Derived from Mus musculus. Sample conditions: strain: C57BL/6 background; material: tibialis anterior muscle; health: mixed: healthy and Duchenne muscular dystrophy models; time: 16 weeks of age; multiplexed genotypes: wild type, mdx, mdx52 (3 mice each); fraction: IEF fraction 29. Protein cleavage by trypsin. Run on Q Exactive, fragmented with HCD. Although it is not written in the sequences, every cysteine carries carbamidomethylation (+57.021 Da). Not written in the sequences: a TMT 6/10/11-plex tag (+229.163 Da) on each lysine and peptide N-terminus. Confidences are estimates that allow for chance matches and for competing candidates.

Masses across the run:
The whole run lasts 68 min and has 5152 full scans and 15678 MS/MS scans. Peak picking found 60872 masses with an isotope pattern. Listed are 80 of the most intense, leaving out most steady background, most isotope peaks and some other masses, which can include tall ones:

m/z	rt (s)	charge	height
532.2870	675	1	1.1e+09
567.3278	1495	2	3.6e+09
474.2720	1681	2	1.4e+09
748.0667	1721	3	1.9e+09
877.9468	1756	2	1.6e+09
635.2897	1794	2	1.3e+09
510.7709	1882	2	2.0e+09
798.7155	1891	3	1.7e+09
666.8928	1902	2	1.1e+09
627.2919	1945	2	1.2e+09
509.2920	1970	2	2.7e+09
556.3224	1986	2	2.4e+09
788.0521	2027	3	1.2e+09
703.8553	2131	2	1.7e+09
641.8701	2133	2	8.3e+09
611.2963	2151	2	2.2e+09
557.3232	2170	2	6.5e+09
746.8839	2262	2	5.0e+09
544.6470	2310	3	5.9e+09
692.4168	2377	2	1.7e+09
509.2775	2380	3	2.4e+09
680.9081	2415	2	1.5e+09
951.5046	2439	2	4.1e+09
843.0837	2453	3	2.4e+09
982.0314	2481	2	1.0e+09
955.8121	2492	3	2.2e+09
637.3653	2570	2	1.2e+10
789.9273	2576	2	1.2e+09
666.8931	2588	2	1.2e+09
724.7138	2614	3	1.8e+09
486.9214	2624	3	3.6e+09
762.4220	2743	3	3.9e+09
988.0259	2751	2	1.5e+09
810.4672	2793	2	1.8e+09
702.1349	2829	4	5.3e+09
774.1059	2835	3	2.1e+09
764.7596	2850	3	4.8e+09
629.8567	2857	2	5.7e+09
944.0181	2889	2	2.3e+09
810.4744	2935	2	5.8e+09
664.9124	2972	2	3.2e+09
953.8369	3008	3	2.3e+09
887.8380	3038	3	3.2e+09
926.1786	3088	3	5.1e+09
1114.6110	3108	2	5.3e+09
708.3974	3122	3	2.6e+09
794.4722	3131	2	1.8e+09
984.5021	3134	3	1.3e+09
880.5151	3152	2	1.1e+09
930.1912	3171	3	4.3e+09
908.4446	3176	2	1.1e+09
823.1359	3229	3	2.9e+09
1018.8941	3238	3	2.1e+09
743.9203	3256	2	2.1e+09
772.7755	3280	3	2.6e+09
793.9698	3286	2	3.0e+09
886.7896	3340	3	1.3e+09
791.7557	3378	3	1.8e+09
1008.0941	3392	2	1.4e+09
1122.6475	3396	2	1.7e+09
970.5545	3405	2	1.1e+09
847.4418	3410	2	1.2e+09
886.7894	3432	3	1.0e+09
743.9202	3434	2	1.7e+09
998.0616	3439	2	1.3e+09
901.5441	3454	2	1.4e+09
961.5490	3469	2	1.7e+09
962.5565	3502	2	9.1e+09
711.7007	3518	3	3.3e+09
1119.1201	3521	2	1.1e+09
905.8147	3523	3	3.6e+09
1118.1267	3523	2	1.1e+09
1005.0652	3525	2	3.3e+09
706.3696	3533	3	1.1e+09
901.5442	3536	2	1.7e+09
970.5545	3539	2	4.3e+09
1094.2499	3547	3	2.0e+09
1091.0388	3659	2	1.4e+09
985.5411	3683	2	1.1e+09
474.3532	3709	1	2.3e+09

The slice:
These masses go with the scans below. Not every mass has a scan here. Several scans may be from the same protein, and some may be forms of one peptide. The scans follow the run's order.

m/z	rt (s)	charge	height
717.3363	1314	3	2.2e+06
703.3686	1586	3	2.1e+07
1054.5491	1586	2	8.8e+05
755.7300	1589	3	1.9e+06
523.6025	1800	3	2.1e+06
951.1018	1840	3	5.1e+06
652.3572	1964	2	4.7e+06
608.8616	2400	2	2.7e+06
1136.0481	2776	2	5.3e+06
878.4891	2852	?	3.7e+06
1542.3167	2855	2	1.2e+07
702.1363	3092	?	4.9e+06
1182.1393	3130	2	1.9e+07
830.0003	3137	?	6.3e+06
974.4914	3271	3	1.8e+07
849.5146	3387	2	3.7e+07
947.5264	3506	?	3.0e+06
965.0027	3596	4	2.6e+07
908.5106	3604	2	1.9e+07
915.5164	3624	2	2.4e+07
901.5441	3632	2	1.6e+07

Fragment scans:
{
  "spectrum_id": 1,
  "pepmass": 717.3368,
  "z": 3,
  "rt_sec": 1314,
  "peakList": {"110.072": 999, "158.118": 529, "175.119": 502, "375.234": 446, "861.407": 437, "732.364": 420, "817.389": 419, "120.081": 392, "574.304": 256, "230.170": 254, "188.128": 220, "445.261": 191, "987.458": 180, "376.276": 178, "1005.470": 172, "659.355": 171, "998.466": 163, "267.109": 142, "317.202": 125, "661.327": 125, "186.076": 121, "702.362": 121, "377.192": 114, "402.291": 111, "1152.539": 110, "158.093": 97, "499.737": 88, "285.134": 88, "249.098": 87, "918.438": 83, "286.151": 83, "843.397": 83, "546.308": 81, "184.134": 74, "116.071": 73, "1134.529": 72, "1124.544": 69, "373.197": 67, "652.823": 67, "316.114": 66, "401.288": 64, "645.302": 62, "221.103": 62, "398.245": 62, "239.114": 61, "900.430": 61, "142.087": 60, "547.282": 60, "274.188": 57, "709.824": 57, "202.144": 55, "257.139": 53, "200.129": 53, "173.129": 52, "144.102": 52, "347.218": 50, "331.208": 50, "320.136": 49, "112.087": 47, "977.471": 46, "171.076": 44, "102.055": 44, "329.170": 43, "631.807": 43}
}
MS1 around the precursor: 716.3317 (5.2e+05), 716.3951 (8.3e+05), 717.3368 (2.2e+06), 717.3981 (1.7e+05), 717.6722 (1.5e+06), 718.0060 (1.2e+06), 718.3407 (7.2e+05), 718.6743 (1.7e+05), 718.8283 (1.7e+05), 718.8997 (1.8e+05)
Candidate sequences:
1. SQEQDTSFHEANGDTVR, probability 99%
Protein: Serine/threonine/tyrosine-interacting-like protein 2 (Styxl2, Q148W8)
Matched peaks: Imm-H = 110.072, y1 = 175.119, y3 = 375.234, y8 = 861.407, y7 = 732.364, b5 = 817.389, Imm-F = 120.081, b3 = 574.304, intact tag = 230.170, b2 = 445.261, b7-H2O = 987.458, b7 = 1005.470, y9 = 998.466, HE internal = 267.109, b1 = 317.202, y6 = 661.327, b4 = 702.362, b8 = 1152.539, y1-NH3 = 158.093, y9++ = 499.737, FH internal = 285.134, HE-H2O internal = 249.098, b6 = 918.438, y8-H2O = 843.397, a3 = 546.308, b8-H2O = 1134.529, a8 = 1124.544, b9++ = 645.302, HE-CO internal = 239.114, b6-H2O = 900.430, y5 = 547.282, y2 = 274.188, b10++ = 709.824, FH-CO internal = 257.139, Imm-R-NH3 = 112.087, a7 = 977.471, Imm-E = 102.055

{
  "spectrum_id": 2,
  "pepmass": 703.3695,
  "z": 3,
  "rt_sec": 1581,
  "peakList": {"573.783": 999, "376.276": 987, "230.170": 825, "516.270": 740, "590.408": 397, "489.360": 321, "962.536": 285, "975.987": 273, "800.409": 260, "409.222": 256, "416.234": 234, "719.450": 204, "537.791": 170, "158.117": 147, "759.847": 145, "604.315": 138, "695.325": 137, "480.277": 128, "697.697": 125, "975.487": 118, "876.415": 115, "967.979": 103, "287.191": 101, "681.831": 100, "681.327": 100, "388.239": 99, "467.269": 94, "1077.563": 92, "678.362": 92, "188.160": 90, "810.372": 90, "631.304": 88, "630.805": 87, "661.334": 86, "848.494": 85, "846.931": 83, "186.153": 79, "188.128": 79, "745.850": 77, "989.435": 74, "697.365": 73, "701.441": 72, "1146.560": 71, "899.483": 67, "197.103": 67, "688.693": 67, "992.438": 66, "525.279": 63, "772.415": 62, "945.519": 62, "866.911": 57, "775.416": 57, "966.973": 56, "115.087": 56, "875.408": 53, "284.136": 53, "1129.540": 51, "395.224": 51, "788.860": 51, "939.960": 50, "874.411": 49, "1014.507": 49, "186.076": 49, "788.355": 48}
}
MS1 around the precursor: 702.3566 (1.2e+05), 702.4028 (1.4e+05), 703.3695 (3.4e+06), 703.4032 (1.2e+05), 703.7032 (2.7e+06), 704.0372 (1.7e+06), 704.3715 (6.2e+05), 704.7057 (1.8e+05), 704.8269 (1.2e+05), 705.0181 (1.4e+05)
Candidate sequences:
1. GETSGRVDDNEETIK, probability 99%
Protein: Adenylate kinase isoenzyme 1 (Ak1, Q9R0Y5)
Matched peaks: b9++ = 573.783, y1 = 376.276, intact tag = 230.170, b8++ = 516.270, y3 = 590.408, y2 = 489.360, y6 = 962.536, b6-NH3 = 800.409, b6++ = 409.222, b2 = 416.234, y4 = 719.450, b12++ = 759.847, b4 = 604.315, b11++ = 695.325, prec-NH3+++ = 697.697, b1 = 287.191, a2 = 388.239, y7 = 1077.563, b13++ = 810.372, b10++ isotope = 631.304, b10++ = 630.805, b5 = 661.334, y5 = 848.494, y13++ = 846.931, prec-H2O+++ = 697.365, y4-H2O = 701.441, b9 = 1146.560, b7-NH3 = 899.483, b14++ = 866.911, b9-NH3 = 1129.540, b8-NH3 = 1014.507

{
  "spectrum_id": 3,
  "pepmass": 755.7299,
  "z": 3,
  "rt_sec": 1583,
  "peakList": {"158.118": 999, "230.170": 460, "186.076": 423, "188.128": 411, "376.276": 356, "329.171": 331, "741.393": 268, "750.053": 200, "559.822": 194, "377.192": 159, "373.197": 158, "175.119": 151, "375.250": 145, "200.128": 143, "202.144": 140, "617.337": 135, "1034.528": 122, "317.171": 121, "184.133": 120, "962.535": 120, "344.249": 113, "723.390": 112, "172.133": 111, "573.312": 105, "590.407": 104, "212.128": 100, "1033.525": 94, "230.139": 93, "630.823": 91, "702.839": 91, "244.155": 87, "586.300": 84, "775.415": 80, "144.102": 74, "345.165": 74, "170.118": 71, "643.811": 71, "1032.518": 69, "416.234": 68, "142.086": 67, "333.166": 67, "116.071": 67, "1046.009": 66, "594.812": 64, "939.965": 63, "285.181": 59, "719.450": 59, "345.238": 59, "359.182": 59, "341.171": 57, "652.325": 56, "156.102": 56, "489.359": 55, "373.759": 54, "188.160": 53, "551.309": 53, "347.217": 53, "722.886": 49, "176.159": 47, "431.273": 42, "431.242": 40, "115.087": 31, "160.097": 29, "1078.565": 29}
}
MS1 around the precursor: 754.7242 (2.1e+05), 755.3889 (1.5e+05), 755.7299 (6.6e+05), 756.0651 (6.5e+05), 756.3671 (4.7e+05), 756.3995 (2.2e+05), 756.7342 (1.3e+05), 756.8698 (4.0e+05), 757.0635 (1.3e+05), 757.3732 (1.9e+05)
Against scan 2, this peptide measures about 157.08 Da heavier. Recurring here: scan 2's y1, y2, y3, y4 and y6. Shifted by that mass, divided by the ion's charge: that scan's b8++ to 594.812 (b9++ here), b9++ to 652.325 (b10++ here).
Candidate sequences:
1. R(cit)GETSGRVDDNEETIK, probability 75%
2. RGETSGR(cit)VDDNEETIK, probability 5%
The site of the modification is ambiguous.
Protein: Adenylate kinase isoenzyme 1 (Ak1, Q9R0Y5)
Matched peaks (best match): intact tag = 230.170, y1 = 376.276, b4-NH3++ = 329.171, prec-NH3+++ = 750.053, y6 = 962.535, y3 = 590.407, b9-NH3++ = 586.300, b10-NH3++ = 643.811, y5-NH3++ = 416.234, b9++ = 594.812, y15++ = 939.965, y4 = 719.450, b10++ = 652.325, y2 = 489.359

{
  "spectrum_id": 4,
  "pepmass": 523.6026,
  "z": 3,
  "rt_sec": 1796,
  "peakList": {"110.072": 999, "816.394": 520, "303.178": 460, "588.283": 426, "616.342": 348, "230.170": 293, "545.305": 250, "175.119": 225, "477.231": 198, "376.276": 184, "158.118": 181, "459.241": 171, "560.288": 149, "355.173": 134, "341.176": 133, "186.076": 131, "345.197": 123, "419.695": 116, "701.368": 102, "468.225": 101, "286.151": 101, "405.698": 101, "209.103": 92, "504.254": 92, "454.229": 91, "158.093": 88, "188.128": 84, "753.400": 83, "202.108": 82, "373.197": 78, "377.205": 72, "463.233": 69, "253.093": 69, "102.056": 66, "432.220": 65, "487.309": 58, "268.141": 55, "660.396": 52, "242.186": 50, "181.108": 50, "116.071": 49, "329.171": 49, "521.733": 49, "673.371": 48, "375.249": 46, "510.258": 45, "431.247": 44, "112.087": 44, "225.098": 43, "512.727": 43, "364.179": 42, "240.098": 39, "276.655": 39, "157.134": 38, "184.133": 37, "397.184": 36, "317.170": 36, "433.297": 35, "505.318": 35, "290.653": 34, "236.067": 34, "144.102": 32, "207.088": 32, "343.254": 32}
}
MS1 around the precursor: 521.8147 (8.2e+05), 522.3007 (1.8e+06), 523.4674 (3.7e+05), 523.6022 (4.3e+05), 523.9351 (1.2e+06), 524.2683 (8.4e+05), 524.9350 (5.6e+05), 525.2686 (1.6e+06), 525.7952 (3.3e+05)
Candidate sequences:
1. DNELN(deam)HAIEQR, probability 99%
Protein: Myopalladin (Mypn, Q5DTJ9)
Matched peaks: Imm-H = 110.072, b5 = 816.394, y2 = 303.178, b3 = 588.283, y5 = 616.342, intact tag = 230.170, y4 = 545.305, y1 = 175.119, b6++ = 477.231, b2 = 459.241, a3 = 560.288, b1 = 345.197, b4 = 701.368, b6-H2O++ = 468.225, y2-NH3 = 286.151, HA internal = 209.103, y1-NH3 = 158.093, y6 = 753.400, y6++ = 377.205, N(deam)H internal = 253.093, Imm-E = 102.056, y3 = 432.220, HA-CO internal = 181.108, a4 = 673.371, a2 = 431.247, Imm-R-NH3 = 112.087, N(deam)H-CO internal = 225.098

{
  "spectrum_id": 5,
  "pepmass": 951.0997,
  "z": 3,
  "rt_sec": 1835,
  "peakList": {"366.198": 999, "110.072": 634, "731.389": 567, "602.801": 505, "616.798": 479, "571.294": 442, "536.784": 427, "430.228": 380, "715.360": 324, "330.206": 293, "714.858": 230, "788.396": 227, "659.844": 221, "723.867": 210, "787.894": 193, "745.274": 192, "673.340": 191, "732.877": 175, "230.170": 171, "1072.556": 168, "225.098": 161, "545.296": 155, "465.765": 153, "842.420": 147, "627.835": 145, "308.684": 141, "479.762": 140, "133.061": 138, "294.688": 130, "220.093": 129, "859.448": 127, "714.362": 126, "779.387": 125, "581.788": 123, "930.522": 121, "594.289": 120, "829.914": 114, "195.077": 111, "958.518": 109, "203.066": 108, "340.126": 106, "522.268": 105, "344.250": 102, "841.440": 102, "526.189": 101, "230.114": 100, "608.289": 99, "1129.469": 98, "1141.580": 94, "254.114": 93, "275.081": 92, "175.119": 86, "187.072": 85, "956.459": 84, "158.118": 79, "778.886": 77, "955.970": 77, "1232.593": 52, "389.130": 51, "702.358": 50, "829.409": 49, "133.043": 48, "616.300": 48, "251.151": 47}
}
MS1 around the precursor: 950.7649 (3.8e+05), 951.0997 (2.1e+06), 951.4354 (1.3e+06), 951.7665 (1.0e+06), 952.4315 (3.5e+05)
Candidate sequences:
1. RTEDQVNCLTQM(ox)PSSIHSDGESN isolated at M+1, probability 98%
Protein: Leucine-rich repeat-containing protein 39 (Lrrc39, Q8BGI7)
Matched peaks: b4++ = 366.198, Imm-H = 110.072, b4 = 731.389, b8++ = 616.798, b7++ = 536.784, b5++ = 430.228, b10-H2O++ isotope = 715.360, b10-H2O++ = 714.858, b11++ isotope = 788.396, b10++ = 723.867, b11++ = 787.894, y7 = 745.274, b9++ = 673.340, intact tag = 230.170, b7 = 1072.556, HS internal = 225.098, b5-NH3 = 842.420, b3++ = 308.684, b6++ = 479.762, y1 = 133.061, y2 = 220.093, b5 = 859.448, b4-NH3 = 714.362, b11-NH3++ = 779.387, a6 = 930.522, b6 = 958.518, y2-NH3 = 203.066, HSD internal = 340.126, PSSIH internal = 522.268, b5-H2O = 841.440, TQ internal = 230.114, b8-NH3++ = 608.289, y11 = 1129.469, NC internal = 275.081, GE internal = 187.072, b11-H2O++ = 778.886, b8 = 1232.593, y4-NH3 = 389.130, Imm-C(cam) = 133.043, IH internal = 251.151

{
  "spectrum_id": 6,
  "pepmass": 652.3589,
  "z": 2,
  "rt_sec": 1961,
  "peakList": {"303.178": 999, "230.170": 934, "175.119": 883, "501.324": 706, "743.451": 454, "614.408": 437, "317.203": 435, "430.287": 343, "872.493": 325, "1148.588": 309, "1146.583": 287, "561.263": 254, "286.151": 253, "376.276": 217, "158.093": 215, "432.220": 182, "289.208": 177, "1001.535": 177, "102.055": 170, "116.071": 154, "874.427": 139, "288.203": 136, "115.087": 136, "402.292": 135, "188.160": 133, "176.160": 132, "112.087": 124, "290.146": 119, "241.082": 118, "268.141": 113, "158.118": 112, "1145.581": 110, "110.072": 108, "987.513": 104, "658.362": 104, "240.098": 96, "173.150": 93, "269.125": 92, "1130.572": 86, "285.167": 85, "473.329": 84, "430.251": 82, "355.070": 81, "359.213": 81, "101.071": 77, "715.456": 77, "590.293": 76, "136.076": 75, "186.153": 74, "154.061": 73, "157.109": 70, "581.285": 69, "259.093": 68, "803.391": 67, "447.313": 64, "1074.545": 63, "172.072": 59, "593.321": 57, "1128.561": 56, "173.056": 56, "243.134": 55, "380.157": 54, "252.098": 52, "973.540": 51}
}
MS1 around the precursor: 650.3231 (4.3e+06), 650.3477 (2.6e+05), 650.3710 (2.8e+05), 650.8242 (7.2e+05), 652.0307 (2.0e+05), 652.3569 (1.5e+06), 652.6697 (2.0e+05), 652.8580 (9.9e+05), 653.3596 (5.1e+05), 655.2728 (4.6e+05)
Candidate sequences:
1. SLALEEEQR, probability 99%
Protein: Protein-cysteine N-palmitoyltransferase HHAT-like protein (Hhatl, Q9D1G3)
Matched peaks: y2 = 303.178, intact tag = 230.170, y1 = 175.119, b3 = 501.324, b5 = 743.451, b4 = 614.408, b1 = 317.203, b2 = 430.287, b6 = 872.493, y4 = 561.263, y2-NH3 = 286.151, y1-NH3 = 158.093, y3 = 432.220, a1 = 289.208, b7 = 1001.535, Imm-E = 102.055, y7 = 874.427, a2 = 402.292, Imm-R-NH3 = 112.087, EE-H2O internal = 241.082, y8 = 987.513, y2-H2O = 285.167, a3 = 473.329, Imm-Q = 101.071, a5 = 715.456, y1-H2O = 157.109, EE internal = 259.093, y6 = 803.391, LE internal = 243.134, a7 = 973.540

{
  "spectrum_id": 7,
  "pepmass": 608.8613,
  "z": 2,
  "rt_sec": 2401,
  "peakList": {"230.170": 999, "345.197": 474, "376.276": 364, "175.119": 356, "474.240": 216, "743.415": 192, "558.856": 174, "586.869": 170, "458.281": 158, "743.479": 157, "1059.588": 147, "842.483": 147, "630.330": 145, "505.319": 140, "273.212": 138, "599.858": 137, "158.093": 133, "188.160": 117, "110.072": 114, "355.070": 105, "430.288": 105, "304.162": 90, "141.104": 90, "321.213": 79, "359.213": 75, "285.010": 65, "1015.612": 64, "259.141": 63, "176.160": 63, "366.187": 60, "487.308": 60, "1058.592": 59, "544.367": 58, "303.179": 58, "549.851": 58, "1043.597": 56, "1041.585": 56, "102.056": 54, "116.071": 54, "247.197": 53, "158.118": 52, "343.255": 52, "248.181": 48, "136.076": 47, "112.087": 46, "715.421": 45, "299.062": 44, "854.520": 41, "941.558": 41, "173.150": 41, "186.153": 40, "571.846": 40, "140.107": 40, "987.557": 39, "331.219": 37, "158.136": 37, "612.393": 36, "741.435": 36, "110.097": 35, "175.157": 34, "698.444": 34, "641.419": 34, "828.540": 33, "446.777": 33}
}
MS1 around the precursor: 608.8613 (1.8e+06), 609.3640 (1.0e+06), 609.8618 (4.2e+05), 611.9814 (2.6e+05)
Candidate sequences:
1. EDVGLVVTR, probability 99%
Protein: VPS10 domain-containing receptor SorCS2 (Sorcs2, Q9EPR5)
Matched peaks: intact tag = 230.170, y1 = 175.119, b2 = 474.240, b5 = 743.415, y7 = 743.479, b6 = 842.483, b4 = 630.330, prec-H2O++ = 599.858, y1-NH3 = 158.093, b1 = 359.213, y2-NH3 = 259.141, Imm-E = 102.056, Imm-R-NH3 = 112.087, a5 = 715.421, b7 = 941.558, a1 = 331.219

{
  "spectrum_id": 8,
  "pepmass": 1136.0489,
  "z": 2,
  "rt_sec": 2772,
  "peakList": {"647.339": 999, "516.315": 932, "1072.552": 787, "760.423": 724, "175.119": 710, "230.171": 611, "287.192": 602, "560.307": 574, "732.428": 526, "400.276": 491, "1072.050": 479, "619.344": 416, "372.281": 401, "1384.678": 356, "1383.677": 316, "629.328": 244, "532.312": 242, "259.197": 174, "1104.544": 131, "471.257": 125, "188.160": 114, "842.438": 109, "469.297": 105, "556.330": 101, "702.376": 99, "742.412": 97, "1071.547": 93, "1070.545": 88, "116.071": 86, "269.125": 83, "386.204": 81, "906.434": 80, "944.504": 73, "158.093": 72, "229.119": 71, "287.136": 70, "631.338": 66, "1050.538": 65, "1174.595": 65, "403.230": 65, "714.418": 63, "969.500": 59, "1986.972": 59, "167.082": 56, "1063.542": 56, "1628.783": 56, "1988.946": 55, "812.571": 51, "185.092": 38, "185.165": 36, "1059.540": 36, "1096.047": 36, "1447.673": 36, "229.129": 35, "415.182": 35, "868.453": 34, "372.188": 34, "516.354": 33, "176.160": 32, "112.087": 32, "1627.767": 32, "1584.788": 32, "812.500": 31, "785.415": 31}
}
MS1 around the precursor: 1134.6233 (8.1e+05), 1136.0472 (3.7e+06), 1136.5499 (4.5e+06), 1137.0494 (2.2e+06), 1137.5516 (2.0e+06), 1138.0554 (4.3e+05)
Candidate sequences:
1. GLCSLPSETTM(ox)M(ox)ADIVER, probability 99%
Protein: Dimethylaniline monooxygenase [N-oxide-forming] 2 (Fmo2, Q8K2I3)
Matched peaks: b4 = 647.339, y4 = 516.315, b5 = 760.423, y1 = 175.119, intact tag = 230.171, b1 = 287.192, b3 = 560.307, a5 = 732.428, b2 = 400.276, a4 = 619.344, a2 = 372.281, b4-H2O = 629.328, a3 = 532.312, a1 = 259.197, y6 = 702.376, b5-H2O = 742.412, y3-NH3 = 386.204, b7 = 944.504, y1-NH3 = 158.093, DI internal = 229.119, y2-NH3 = 287.136, y5 = 631.338, b9 = 1174.595, y3 = 403.230, PS-H2O internal = 167.082, PS internal = 185.092, y13-CH4SO = 1447.673, PSET internal = 415.182, Imm-R-NH3 = 112.087, y7-CH4SO = 785.415

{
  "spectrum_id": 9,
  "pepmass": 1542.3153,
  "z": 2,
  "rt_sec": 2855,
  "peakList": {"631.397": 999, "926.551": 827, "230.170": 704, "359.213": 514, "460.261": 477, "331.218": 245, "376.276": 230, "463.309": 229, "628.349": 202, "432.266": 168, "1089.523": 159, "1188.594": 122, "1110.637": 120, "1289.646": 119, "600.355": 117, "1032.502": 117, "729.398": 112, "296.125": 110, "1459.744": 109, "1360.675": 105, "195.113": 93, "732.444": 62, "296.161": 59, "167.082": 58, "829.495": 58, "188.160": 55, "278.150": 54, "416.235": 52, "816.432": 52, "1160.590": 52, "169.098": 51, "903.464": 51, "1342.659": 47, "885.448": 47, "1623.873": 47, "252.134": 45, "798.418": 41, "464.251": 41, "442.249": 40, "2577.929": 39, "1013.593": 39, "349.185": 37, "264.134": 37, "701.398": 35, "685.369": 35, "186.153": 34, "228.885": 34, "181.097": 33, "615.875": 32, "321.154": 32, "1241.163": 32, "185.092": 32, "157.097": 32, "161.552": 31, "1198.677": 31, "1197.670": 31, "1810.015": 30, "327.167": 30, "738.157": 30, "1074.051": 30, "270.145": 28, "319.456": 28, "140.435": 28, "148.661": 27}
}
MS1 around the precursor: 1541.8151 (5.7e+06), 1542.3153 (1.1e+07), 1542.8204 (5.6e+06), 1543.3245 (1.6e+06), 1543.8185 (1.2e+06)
Candidate sequences:
1. ETPATSSEGVTAVPSEISPSPPTPASK isolated at M+1, probability 99%
Protein: Nascent polypeptide-associated complex subunit alpha, muscle-specific form (Naca, P70670)
Matched peaks: y4 = 631.397, y7 = 926.551, intact tag = 230.170, b1 = 359.213, b2 = 460.261, a1 = 331.218, y1 = 376.276, y2 = 463.309, b4 = 628.349, a2 = 432.266, b9 = 1089.523, b10 = 1188.594, y9 = 1110.637, b11 = 1289.646, a4 = 600.355, b8 = 1032.502, b5 = 729.398, b13 = 1459.744, b12 = 1360.675, PP internal = 195.113, y5 = 732.444, PPT internal = 296.161, PS-H2O internal = 167.082, y6 = 829.495, PPT-H2O internal = 278.150, b6 = 816.432, PA internal = 169.098, b7 = 903.464, b12-H2O = 1342.659, b7-H2O = 885.448, y14 = 1623.873, TPA-H2O internal = 252.134, b6-H2O = 798.418, PPTPA internal = 464.251, b2-H2O = 442.249, y8 = 1013.593, PS internal = 185.092, GV internal = 157.097, y10 isotope = 1198.677, y10 = 1197.670, TPA internal = 270.145

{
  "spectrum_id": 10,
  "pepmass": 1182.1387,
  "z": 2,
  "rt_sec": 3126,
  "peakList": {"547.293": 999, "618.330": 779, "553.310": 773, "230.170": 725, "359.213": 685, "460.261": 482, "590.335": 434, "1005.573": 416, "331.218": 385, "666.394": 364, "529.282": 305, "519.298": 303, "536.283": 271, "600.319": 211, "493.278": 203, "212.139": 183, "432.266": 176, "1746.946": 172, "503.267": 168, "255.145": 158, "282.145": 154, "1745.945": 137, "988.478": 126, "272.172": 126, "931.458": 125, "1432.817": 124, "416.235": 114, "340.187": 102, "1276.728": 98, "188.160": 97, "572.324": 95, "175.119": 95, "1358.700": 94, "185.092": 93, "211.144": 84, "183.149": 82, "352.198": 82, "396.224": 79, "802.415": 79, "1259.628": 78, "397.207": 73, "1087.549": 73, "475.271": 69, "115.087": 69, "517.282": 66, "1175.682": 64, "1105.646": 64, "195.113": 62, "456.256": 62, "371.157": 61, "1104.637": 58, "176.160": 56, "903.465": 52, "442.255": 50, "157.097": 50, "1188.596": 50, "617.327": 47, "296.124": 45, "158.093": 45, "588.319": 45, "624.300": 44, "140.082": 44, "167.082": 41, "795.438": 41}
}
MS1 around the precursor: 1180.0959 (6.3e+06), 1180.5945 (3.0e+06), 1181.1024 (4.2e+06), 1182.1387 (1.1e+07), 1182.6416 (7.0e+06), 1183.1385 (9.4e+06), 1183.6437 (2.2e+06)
Candidate sequences:
1. ETSAPSEGVTAVPLEIPPSPR, probability 99%
Protein: Nascent polypeptide-associated complex subunit alpha, muscle-specific form (Naca, P70670)
Matched peaks: b3 = 547.293, b4 = 618.330, y5 = 553.310, intact tag = 230.170, b1 = 359.213, b2 = 460.261, a4 = 590.335, y9 = 1005.573, a1 = 331.218, y6 = 666.394, b3-H2O = 529.282, a3 = 519.298, y5-NH3 = 536.283, b4-H2O = 600.319, a2 = 432.266, y17 isotope = 1746.946, y2-NH3 = 255.145, PPS internal = 282.145, y17 = 1745.945, b8 = 988.478, y2 = 272.172, b7 = 931.458, y14 = 1432.817, PLE internal = 340.187, y12 = 1276.728, y1 = 175.119, b12 = 1358.700, PS internal = 185.092, PL internal = 211.144, PL-CO internal = 183.149, b6 = 802.415, b11 = 1259.628, b9 = 1087.549, y11 = 1175.682, y10 isotope = 1105.646, PP internal = 195.113, y4 = 456.256, PSEG internal = 371.157, y10 = 1104.637, a7 = 903.465, b2-H2O = 442.255, GV internal = 157.097, b10 = 1188.596, y1-NH3 = 158.093, PS-H2O internal = 167.082, y7 = 795.438

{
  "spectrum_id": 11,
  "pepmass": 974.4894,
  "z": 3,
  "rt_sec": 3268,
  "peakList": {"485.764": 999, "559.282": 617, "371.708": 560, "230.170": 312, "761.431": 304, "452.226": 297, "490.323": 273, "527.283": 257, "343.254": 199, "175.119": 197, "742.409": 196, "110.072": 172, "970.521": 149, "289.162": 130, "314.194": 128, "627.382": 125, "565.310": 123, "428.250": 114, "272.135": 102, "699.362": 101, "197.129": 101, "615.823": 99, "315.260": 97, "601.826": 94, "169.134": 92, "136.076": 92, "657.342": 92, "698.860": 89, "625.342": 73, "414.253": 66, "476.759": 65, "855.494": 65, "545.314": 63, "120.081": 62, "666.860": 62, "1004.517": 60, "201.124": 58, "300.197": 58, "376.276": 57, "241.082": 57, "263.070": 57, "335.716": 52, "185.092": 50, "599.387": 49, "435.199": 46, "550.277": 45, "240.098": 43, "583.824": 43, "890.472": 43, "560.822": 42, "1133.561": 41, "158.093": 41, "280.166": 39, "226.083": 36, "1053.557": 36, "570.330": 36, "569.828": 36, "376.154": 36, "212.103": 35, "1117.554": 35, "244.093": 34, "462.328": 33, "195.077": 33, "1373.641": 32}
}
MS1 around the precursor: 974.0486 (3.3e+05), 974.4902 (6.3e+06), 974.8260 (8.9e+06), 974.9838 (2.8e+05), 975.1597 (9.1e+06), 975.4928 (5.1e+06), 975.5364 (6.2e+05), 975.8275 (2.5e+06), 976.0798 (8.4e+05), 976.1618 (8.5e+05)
Candidate sequences:
1. IFHDLDM(ox)LTTVQEENEPVIYNR, probability 99%
Protein: Serine beta-lactamase-like protein LACTB, mitochondrial (Lactb, Q9EP89)
Matched peaks: b6++ = 485.764, b7++ = 559.282, b4++ = 371.708, intact tag = 230.170, y6 = 761.431, y3 = 452.226, b2 = 490.323, b1 = 343.254, y1 = 175.119, b4 = 742.409, Imm-H = 110.072, b6 = 970.521, y2 = 289.162, b3++ = 314.194, b3 = 627.382, y4 = 565.310, b5++ = 428.250, y2-NH3 = 272.135, PV internal = 197.129, b8++ = 615.823, a1 = 315.260, PV-CO internal = 169.134, Imm-Y = 136.076, b9-H2O++ = 657.342, b6-H2O++ = 476.759, b5 = 855.494, Imm-F = 120.081, y8 = 1004.517, TV internal = 201.124, DM(ox) internal = 263.070, a3 = 599.387, y3-NH3 = 435.199, b7-H2O++ = 550.277, y7 = 890.472, y9 = 1133.561, y1-NH3 = 158.093, EN-H2O internal = 226.083, b7-CH4SO = 1053.557, LDM(ox) internal = 376.154, b7 = 1117.554, EN internal = 244.093, a2 = 462.328, y11-NH3 = 1373.641

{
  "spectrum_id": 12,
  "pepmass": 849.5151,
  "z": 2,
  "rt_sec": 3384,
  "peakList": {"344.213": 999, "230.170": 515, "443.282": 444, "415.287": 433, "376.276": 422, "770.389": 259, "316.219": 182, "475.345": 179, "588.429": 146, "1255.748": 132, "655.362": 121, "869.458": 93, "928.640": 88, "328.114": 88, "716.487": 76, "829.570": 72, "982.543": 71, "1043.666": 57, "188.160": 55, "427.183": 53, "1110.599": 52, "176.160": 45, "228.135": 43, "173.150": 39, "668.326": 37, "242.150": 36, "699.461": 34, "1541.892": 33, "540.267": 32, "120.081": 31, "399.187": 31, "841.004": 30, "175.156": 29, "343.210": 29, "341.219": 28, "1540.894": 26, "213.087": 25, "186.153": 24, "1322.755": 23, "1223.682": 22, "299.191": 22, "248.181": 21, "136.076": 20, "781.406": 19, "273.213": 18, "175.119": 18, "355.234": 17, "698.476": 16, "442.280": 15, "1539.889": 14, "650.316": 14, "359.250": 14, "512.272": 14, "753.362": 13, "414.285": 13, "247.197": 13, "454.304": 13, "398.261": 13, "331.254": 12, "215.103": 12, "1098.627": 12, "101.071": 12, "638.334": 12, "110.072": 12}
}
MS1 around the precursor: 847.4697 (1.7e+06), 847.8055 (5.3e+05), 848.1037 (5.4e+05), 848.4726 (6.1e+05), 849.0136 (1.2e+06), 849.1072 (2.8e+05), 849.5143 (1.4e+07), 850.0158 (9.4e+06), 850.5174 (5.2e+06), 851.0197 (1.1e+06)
Candidate sequences:
1. NVPDDVLQLVK, probability 99%
Protein: Dipeptidase 1 (Dpep1, P31428)
Matched peaks: b1 = 344.213, intact tag = 230.170, b2 = 443.282, y5++ = 415.287, y1 = 376.276, b5 = 770.389, a1 = 316.219, y2 = 475.345, y3 = 588.429, y9 = 1255.748, b4 = 655.362, b6 = 869.458, y6 = 928.640, PDD internal = 328.114, y4 = 716.487, y5 = 829.570, b7 = 982.543, y7 = 1043.666, VPDD internal = 427.183, b8 = 1110.599, PDDVLQ internal = 668.326, LQ internal = 242.150, y4-NH3 = 699.461, PDDVL internal = 540.267, prec-NH3++ = 841.004, VLQ internal = 341.219, PD internal = 213.087, b10 = 1322.755, b9 = 1223.682, LQL internal = 355.234, y4-H2O = 698.476, y1-NH3 = 359.250, b5-NH3 = 753.362, VLQL internal = 454.304, DV internal = 215.103, Imm-Q = 101.071, b4-NH3 = 638.334

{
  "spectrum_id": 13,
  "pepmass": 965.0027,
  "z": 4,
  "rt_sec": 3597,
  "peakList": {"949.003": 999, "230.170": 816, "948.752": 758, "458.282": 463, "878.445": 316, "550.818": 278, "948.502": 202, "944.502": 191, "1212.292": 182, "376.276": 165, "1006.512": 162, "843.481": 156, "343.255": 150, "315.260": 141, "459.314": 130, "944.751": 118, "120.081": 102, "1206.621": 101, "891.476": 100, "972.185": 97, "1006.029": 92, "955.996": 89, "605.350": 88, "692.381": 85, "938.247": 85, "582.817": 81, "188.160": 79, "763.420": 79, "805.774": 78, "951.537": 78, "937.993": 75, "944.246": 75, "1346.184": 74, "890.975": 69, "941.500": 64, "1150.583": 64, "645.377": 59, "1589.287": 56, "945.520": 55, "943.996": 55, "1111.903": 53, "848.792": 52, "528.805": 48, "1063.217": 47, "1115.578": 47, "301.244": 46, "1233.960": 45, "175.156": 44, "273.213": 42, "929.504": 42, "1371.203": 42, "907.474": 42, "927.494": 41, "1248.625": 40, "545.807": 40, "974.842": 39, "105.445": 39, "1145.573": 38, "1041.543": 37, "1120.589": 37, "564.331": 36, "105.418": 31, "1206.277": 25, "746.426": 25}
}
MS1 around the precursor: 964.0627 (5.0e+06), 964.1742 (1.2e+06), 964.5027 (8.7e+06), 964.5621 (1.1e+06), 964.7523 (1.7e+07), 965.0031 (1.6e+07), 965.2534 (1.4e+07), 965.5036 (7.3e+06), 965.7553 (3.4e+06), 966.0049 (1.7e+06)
Candidate sequences:
1. IDFSADQIEEFKEAFSLFDRTPTGEM(ox)K isolated at M+2, probability 90%
2. IDFSADQIEEFKEAFSLFDRTP(ox)TGEMK isolated at M+2, probability 10%
The site of the modification is ambiguous.
Protein: Myosin light chain 4 (Myl4, P09541)
Matched peaks (best match): prec-CH4SO++++ 2nd isotope = 949.003, intact tag = 230.170, prec-CH4SO++++ isotope = 948.752, b2 = 458.282, b6 = 878.445, y8-CH4SO++ = 550.818, prec-CH4SO++++ = 948.502, y1 = 376.276, b7 = 1006.512, y6-CH4SO = 843.481, b1 = 343.255, a1 = 315.260, y2-CH4SO = 459.314, Imm-F = 120.081, b17-NH3++ = 1206.621, b13++ = 1006.029, b3 = 605.350, b4 = 692.381, y8++ = 582.817, b5 = 763.420, b19++ = 1346.184, b12++ = 941.500, y4-CH4SO = 645.377, y6 = 907.474, b9 = 1248.625, b14++ = 1041.543, y5-CH4SO = 746.426

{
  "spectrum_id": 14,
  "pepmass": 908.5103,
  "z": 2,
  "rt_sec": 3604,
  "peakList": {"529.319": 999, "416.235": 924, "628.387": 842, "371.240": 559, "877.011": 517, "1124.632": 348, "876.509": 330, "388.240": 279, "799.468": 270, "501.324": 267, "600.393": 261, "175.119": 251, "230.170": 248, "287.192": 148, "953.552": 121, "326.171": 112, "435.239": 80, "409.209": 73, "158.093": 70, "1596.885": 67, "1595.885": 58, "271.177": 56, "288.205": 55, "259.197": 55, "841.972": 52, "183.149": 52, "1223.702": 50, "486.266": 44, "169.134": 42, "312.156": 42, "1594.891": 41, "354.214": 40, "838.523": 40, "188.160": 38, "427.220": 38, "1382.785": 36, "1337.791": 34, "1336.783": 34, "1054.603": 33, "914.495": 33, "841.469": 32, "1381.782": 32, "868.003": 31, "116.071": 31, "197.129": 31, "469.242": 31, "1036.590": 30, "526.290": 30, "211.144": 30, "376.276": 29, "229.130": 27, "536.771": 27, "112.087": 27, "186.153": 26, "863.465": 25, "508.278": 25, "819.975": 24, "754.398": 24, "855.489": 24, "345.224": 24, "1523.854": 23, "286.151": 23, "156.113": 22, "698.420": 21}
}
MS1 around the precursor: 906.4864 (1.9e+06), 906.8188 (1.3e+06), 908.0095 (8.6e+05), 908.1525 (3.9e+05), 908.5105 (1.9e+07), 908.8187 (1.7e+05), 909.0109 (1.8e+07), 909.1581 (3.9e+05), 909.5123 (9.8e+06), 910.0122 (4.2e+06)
Candidate sequences:
1. GELVPLDTVLDM(ox)LR, probability 99%
Protein: Adenylate kinase isoenzyme 1 (Ak1, Q9R0Y5)
Matched peaks: b3 = 529.319, b2 = 416.235, b4 = 628.387, y3-CH4SO = 371.240, prec-CH4SO++ isotope = 877.011, y10-CH4SO = 1124.632, prec-CH4SO++ = 876.509, a2 = 388.240, y7-CH4SO = 799.468, a3 = 501.324, a4 = 600.393, y1 = 175.119, intact tag = 230.170, b1 = 287.192, b7 = 953.552, PLD internal = 326.171, y3 = 435.239, y1-NH3 = 158.093, y2-NH3 = 271.177, y2 = 288.205, a1 = 259.197, PL-CO internal = 183.149, y11-CH4SO = 1223.702, y4-CH4SO = 486.266, VP-CO internal = 169.134, b6 = 838.523, PLDT internal = 427.220, y12-H2O = 1382.785, y12-CH4SO isotope = 1337.791, y12-CH4SO = 1336.783, b8 = 1054.603, y8-CH4SO = 914.495, b11 = 1381.782, VP internal = 197.129, b8-H2O = 1036.590, PLDTV internal = 526.290, PL internal = 211.144, Imm-R-NH3 = 112.087, y7 = 863.465, y6-CH4SO = 698.420

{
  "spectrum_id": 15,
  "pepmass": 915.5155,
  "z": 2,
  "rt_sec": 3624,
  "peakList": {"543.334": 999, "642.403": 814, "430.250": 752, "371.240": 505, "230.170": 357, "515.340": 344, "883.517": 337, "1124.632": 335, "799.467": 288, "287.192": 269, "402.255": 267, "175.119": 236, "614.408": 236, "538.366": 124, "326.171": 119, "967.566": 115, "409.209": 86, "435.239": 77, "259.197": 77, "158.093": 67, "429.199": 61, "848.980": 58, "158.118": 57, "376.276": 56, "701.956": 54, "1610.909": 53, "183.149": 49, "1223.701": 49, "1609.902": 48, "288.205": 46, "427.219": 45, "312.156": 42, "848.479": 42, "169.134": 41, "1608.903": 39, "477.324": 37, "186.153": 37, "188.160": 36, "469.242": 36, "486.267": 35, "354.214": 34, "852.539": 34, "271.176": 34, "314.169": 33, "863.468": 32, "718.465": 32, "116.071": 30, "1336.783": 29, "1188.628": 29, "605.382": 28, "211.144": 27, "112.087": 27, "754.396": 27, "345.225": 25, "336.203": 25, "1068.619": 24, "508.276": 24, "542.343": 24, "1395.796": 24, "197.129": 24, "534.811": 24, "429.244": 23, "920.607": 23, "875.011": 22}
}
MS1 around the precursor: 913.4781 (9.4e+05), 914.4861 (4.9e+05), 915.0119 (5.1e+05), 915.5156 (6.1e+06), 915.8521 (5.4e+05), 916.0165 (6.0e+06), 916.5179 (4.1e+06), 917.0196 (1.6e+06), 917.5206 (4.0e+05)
Compared with scan 14, the neutral mass is about 14.01 Da heavier. Shared peaks include scan 14's b1, y1, y2, y3 and y7. Moved by the same mass: that scan's b2 to 430.250, b3 to 543.334, b4 to 642.403, b6 to 852.539, b7 to 967.566.
Candidate sequences:
1. GE(me)LVPLDTVLDM(ox)LR, probability 90%
Protein: Adenylate kinase isoenzyme 1 (Ak1, Q9R0Y5)
Matched peaks: b3 = 543.334, b4 = 642.403, b2 = 430.250, y3-CH4SO = 371.240, intact tag = 230.170, a3 = 515.340, prec-CH4SO++ = 883.517, y10-CH4SO = 1124.632, y7-CH4SO = 799.467, b1 = 287.192, a2 = 402.255, y1 = 175.119, a4 = 614.408, PLD internal = 326.171, b7 = 967.566, y3 = 435.239, a1 = 259.197, y1-NH3 = 158.093, PL-CO internal = 183.149, y11-CH4SO = 1223.701, y2 = 288.205, PLDT internal = 427.219, VP-CO internal = 169.134, y4-CH4SO = 486.267, b6 = 852.539, y2-NH3 = 271.176, y7 = 863.468, y12-CH4SO = 1336.783, y10 = 1188.628, PL internal = 211.144, Imm-R-NH3 = 112.087, b8 = 1068.619, b11 = 1395.796, VP internal = 197.129

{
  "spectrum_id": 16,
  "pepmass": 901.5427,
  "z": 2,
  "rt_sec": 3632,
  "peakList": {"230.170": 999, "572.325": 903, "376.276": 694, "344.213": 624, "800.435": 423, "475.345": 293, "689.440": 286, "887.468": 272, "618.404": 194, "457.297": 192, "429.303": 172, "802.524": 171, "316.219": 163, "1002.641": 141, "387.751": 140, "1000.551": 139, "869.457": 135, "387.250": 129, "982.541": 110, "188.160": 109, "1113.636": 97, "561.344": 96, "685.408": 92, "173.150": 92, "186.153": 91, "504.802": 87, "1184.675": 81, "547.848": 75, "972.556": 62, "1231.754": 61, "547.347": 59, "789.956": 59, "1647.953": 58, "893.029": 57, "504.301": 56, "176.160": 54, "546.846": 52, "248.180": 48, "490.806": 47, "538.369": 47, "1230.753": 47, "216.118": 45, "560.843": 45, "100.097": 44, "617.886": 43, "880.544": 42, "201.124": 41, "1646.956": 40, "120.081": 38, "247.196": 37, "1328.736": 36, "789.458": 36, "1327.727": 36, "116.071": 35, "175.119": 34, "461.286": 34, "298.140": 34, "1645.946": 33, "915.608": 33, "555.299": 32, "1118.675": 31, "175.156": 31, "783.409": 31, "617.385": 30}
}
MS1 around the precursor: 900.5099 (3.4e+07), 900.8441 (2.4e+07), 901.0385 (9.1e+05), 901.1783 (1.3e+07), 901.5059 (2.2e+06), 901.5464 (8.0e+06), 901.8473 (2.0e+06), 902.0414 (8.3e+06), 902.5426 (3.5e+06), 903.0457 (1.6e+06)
Candidate sequences:
1. NLDLDSIIAE(me)VK, probability 90%
Protein: Keratin, type II cytoskeletal 6B (KRT6B, P04259, Homo sapiens) (or a close relative), a common contaminant
Matched peaks: intact tag = 230.170, b3 = 572.325, y1 = 376.276, b1 = 344.213, b5 = 800.435, y2 = 475.345, y4 = 689.440, b6 = 887.468, y3 = 618.404, b2 = 457.297, a2 = 429.303, y5 = 802.524, a1 = 316.219, y7 = 1002.641, b7 = 1000.551, b6-H2O = 869.457, b7-H2O = 982.541, b8 = 1113.636, b4 = 685.408, b9 = 1184.675, a7 = 972.556, y9 isotope = 1231.754, prec-NH3++ = 893.029, y9 = 1230.753, SI internal = 201.124, b10 isotope = 1328.736, b10 = 1327.727, y6 = 915.608, b3-NH3 = 555.299, b5-NH3 = 783.409

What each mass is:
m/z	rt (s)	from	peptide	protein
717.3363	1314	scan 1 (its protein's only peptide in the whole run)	SQEQDTSFHEANGDTVR	Styxl2 (rests on one peptide)
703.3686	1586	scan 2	GETSGRVDDNEETIK	Ak1
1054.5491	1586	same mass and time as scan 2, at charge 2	GETSGRVDDNEETIK	Ak1
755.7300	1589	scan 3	R(cit)GETSGRVDDNEETIK (site uncertain)	Ak1
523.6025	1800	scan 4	DNELN(deam)HAIEQR	Mypn
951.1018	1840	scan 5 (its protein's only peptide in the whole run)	RTEDQVNCLTQM(ox)PSSIHSDGESN isolated at M+1	Lrrc39 (rests on one peptide)
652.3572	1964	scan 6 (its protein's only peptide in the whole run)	SLALEEEQR	Hhatl (rests on one peptide)
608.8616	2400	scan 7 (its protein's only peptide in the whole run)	EDVGLVVTR	Sorcs2 (rests on one peptide)
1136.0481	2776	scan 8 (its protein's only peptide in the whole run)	GLCSLPSETTM(ox)M(ox)ADIVER	Fmo2 (rests on one peptide)
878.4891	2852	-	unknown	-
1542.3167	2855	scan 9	ETPATSSEGVTAVPSEISPSPPTPASK isolated at M+1	Naca
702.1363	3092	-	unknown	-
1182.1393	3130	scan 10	ETSAPSEGVTAVPLEIPPSPR	Naca
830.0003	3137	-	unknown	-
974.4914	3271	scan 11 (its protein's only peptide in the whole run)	IFHDLDM(ox)LTTVQEENEPVIYNR	Lactb (rests on one peptide)
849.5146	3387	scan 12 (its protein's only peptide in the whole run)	NVPDDVLQLVK	Dpep1 (rests on one peptide)
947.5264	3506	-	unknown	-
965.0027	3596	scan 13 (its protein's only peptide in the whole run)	IDFSADQIEEFKEAFSLFDRTPTGEM(ox)K isolated at M+2 (site uncertain)	Myl4 (rests on one peptide)
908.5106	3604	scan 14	GELVPLDTVLDM(ox)LR	Ak1
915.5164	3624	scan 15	GE(me)LVPLDTVLDM(ox)LR	Ak1
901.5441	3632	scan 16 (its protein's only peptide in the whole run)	NLDLDSIIAE(me)VK	KRT6B of Homo sapiens (or a close relative), a contaminant (rests on one peptide)

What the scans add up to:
- Scans 2, 3, 14 and 15: 3 peptides of Adenylate kinase isoenzyme 1 (Ak1, Q9R0Y5). These scans cover residues 64-77 and 132-147 of its 194 residues.
- Scans 9 and 10: 2 peptides of Nascent polypeptide-associated complex subunit alpha, muscle-specific form (Naca, P70670). These scans cover residues 1238-1264 and 1333-1353 of its 2187 residues.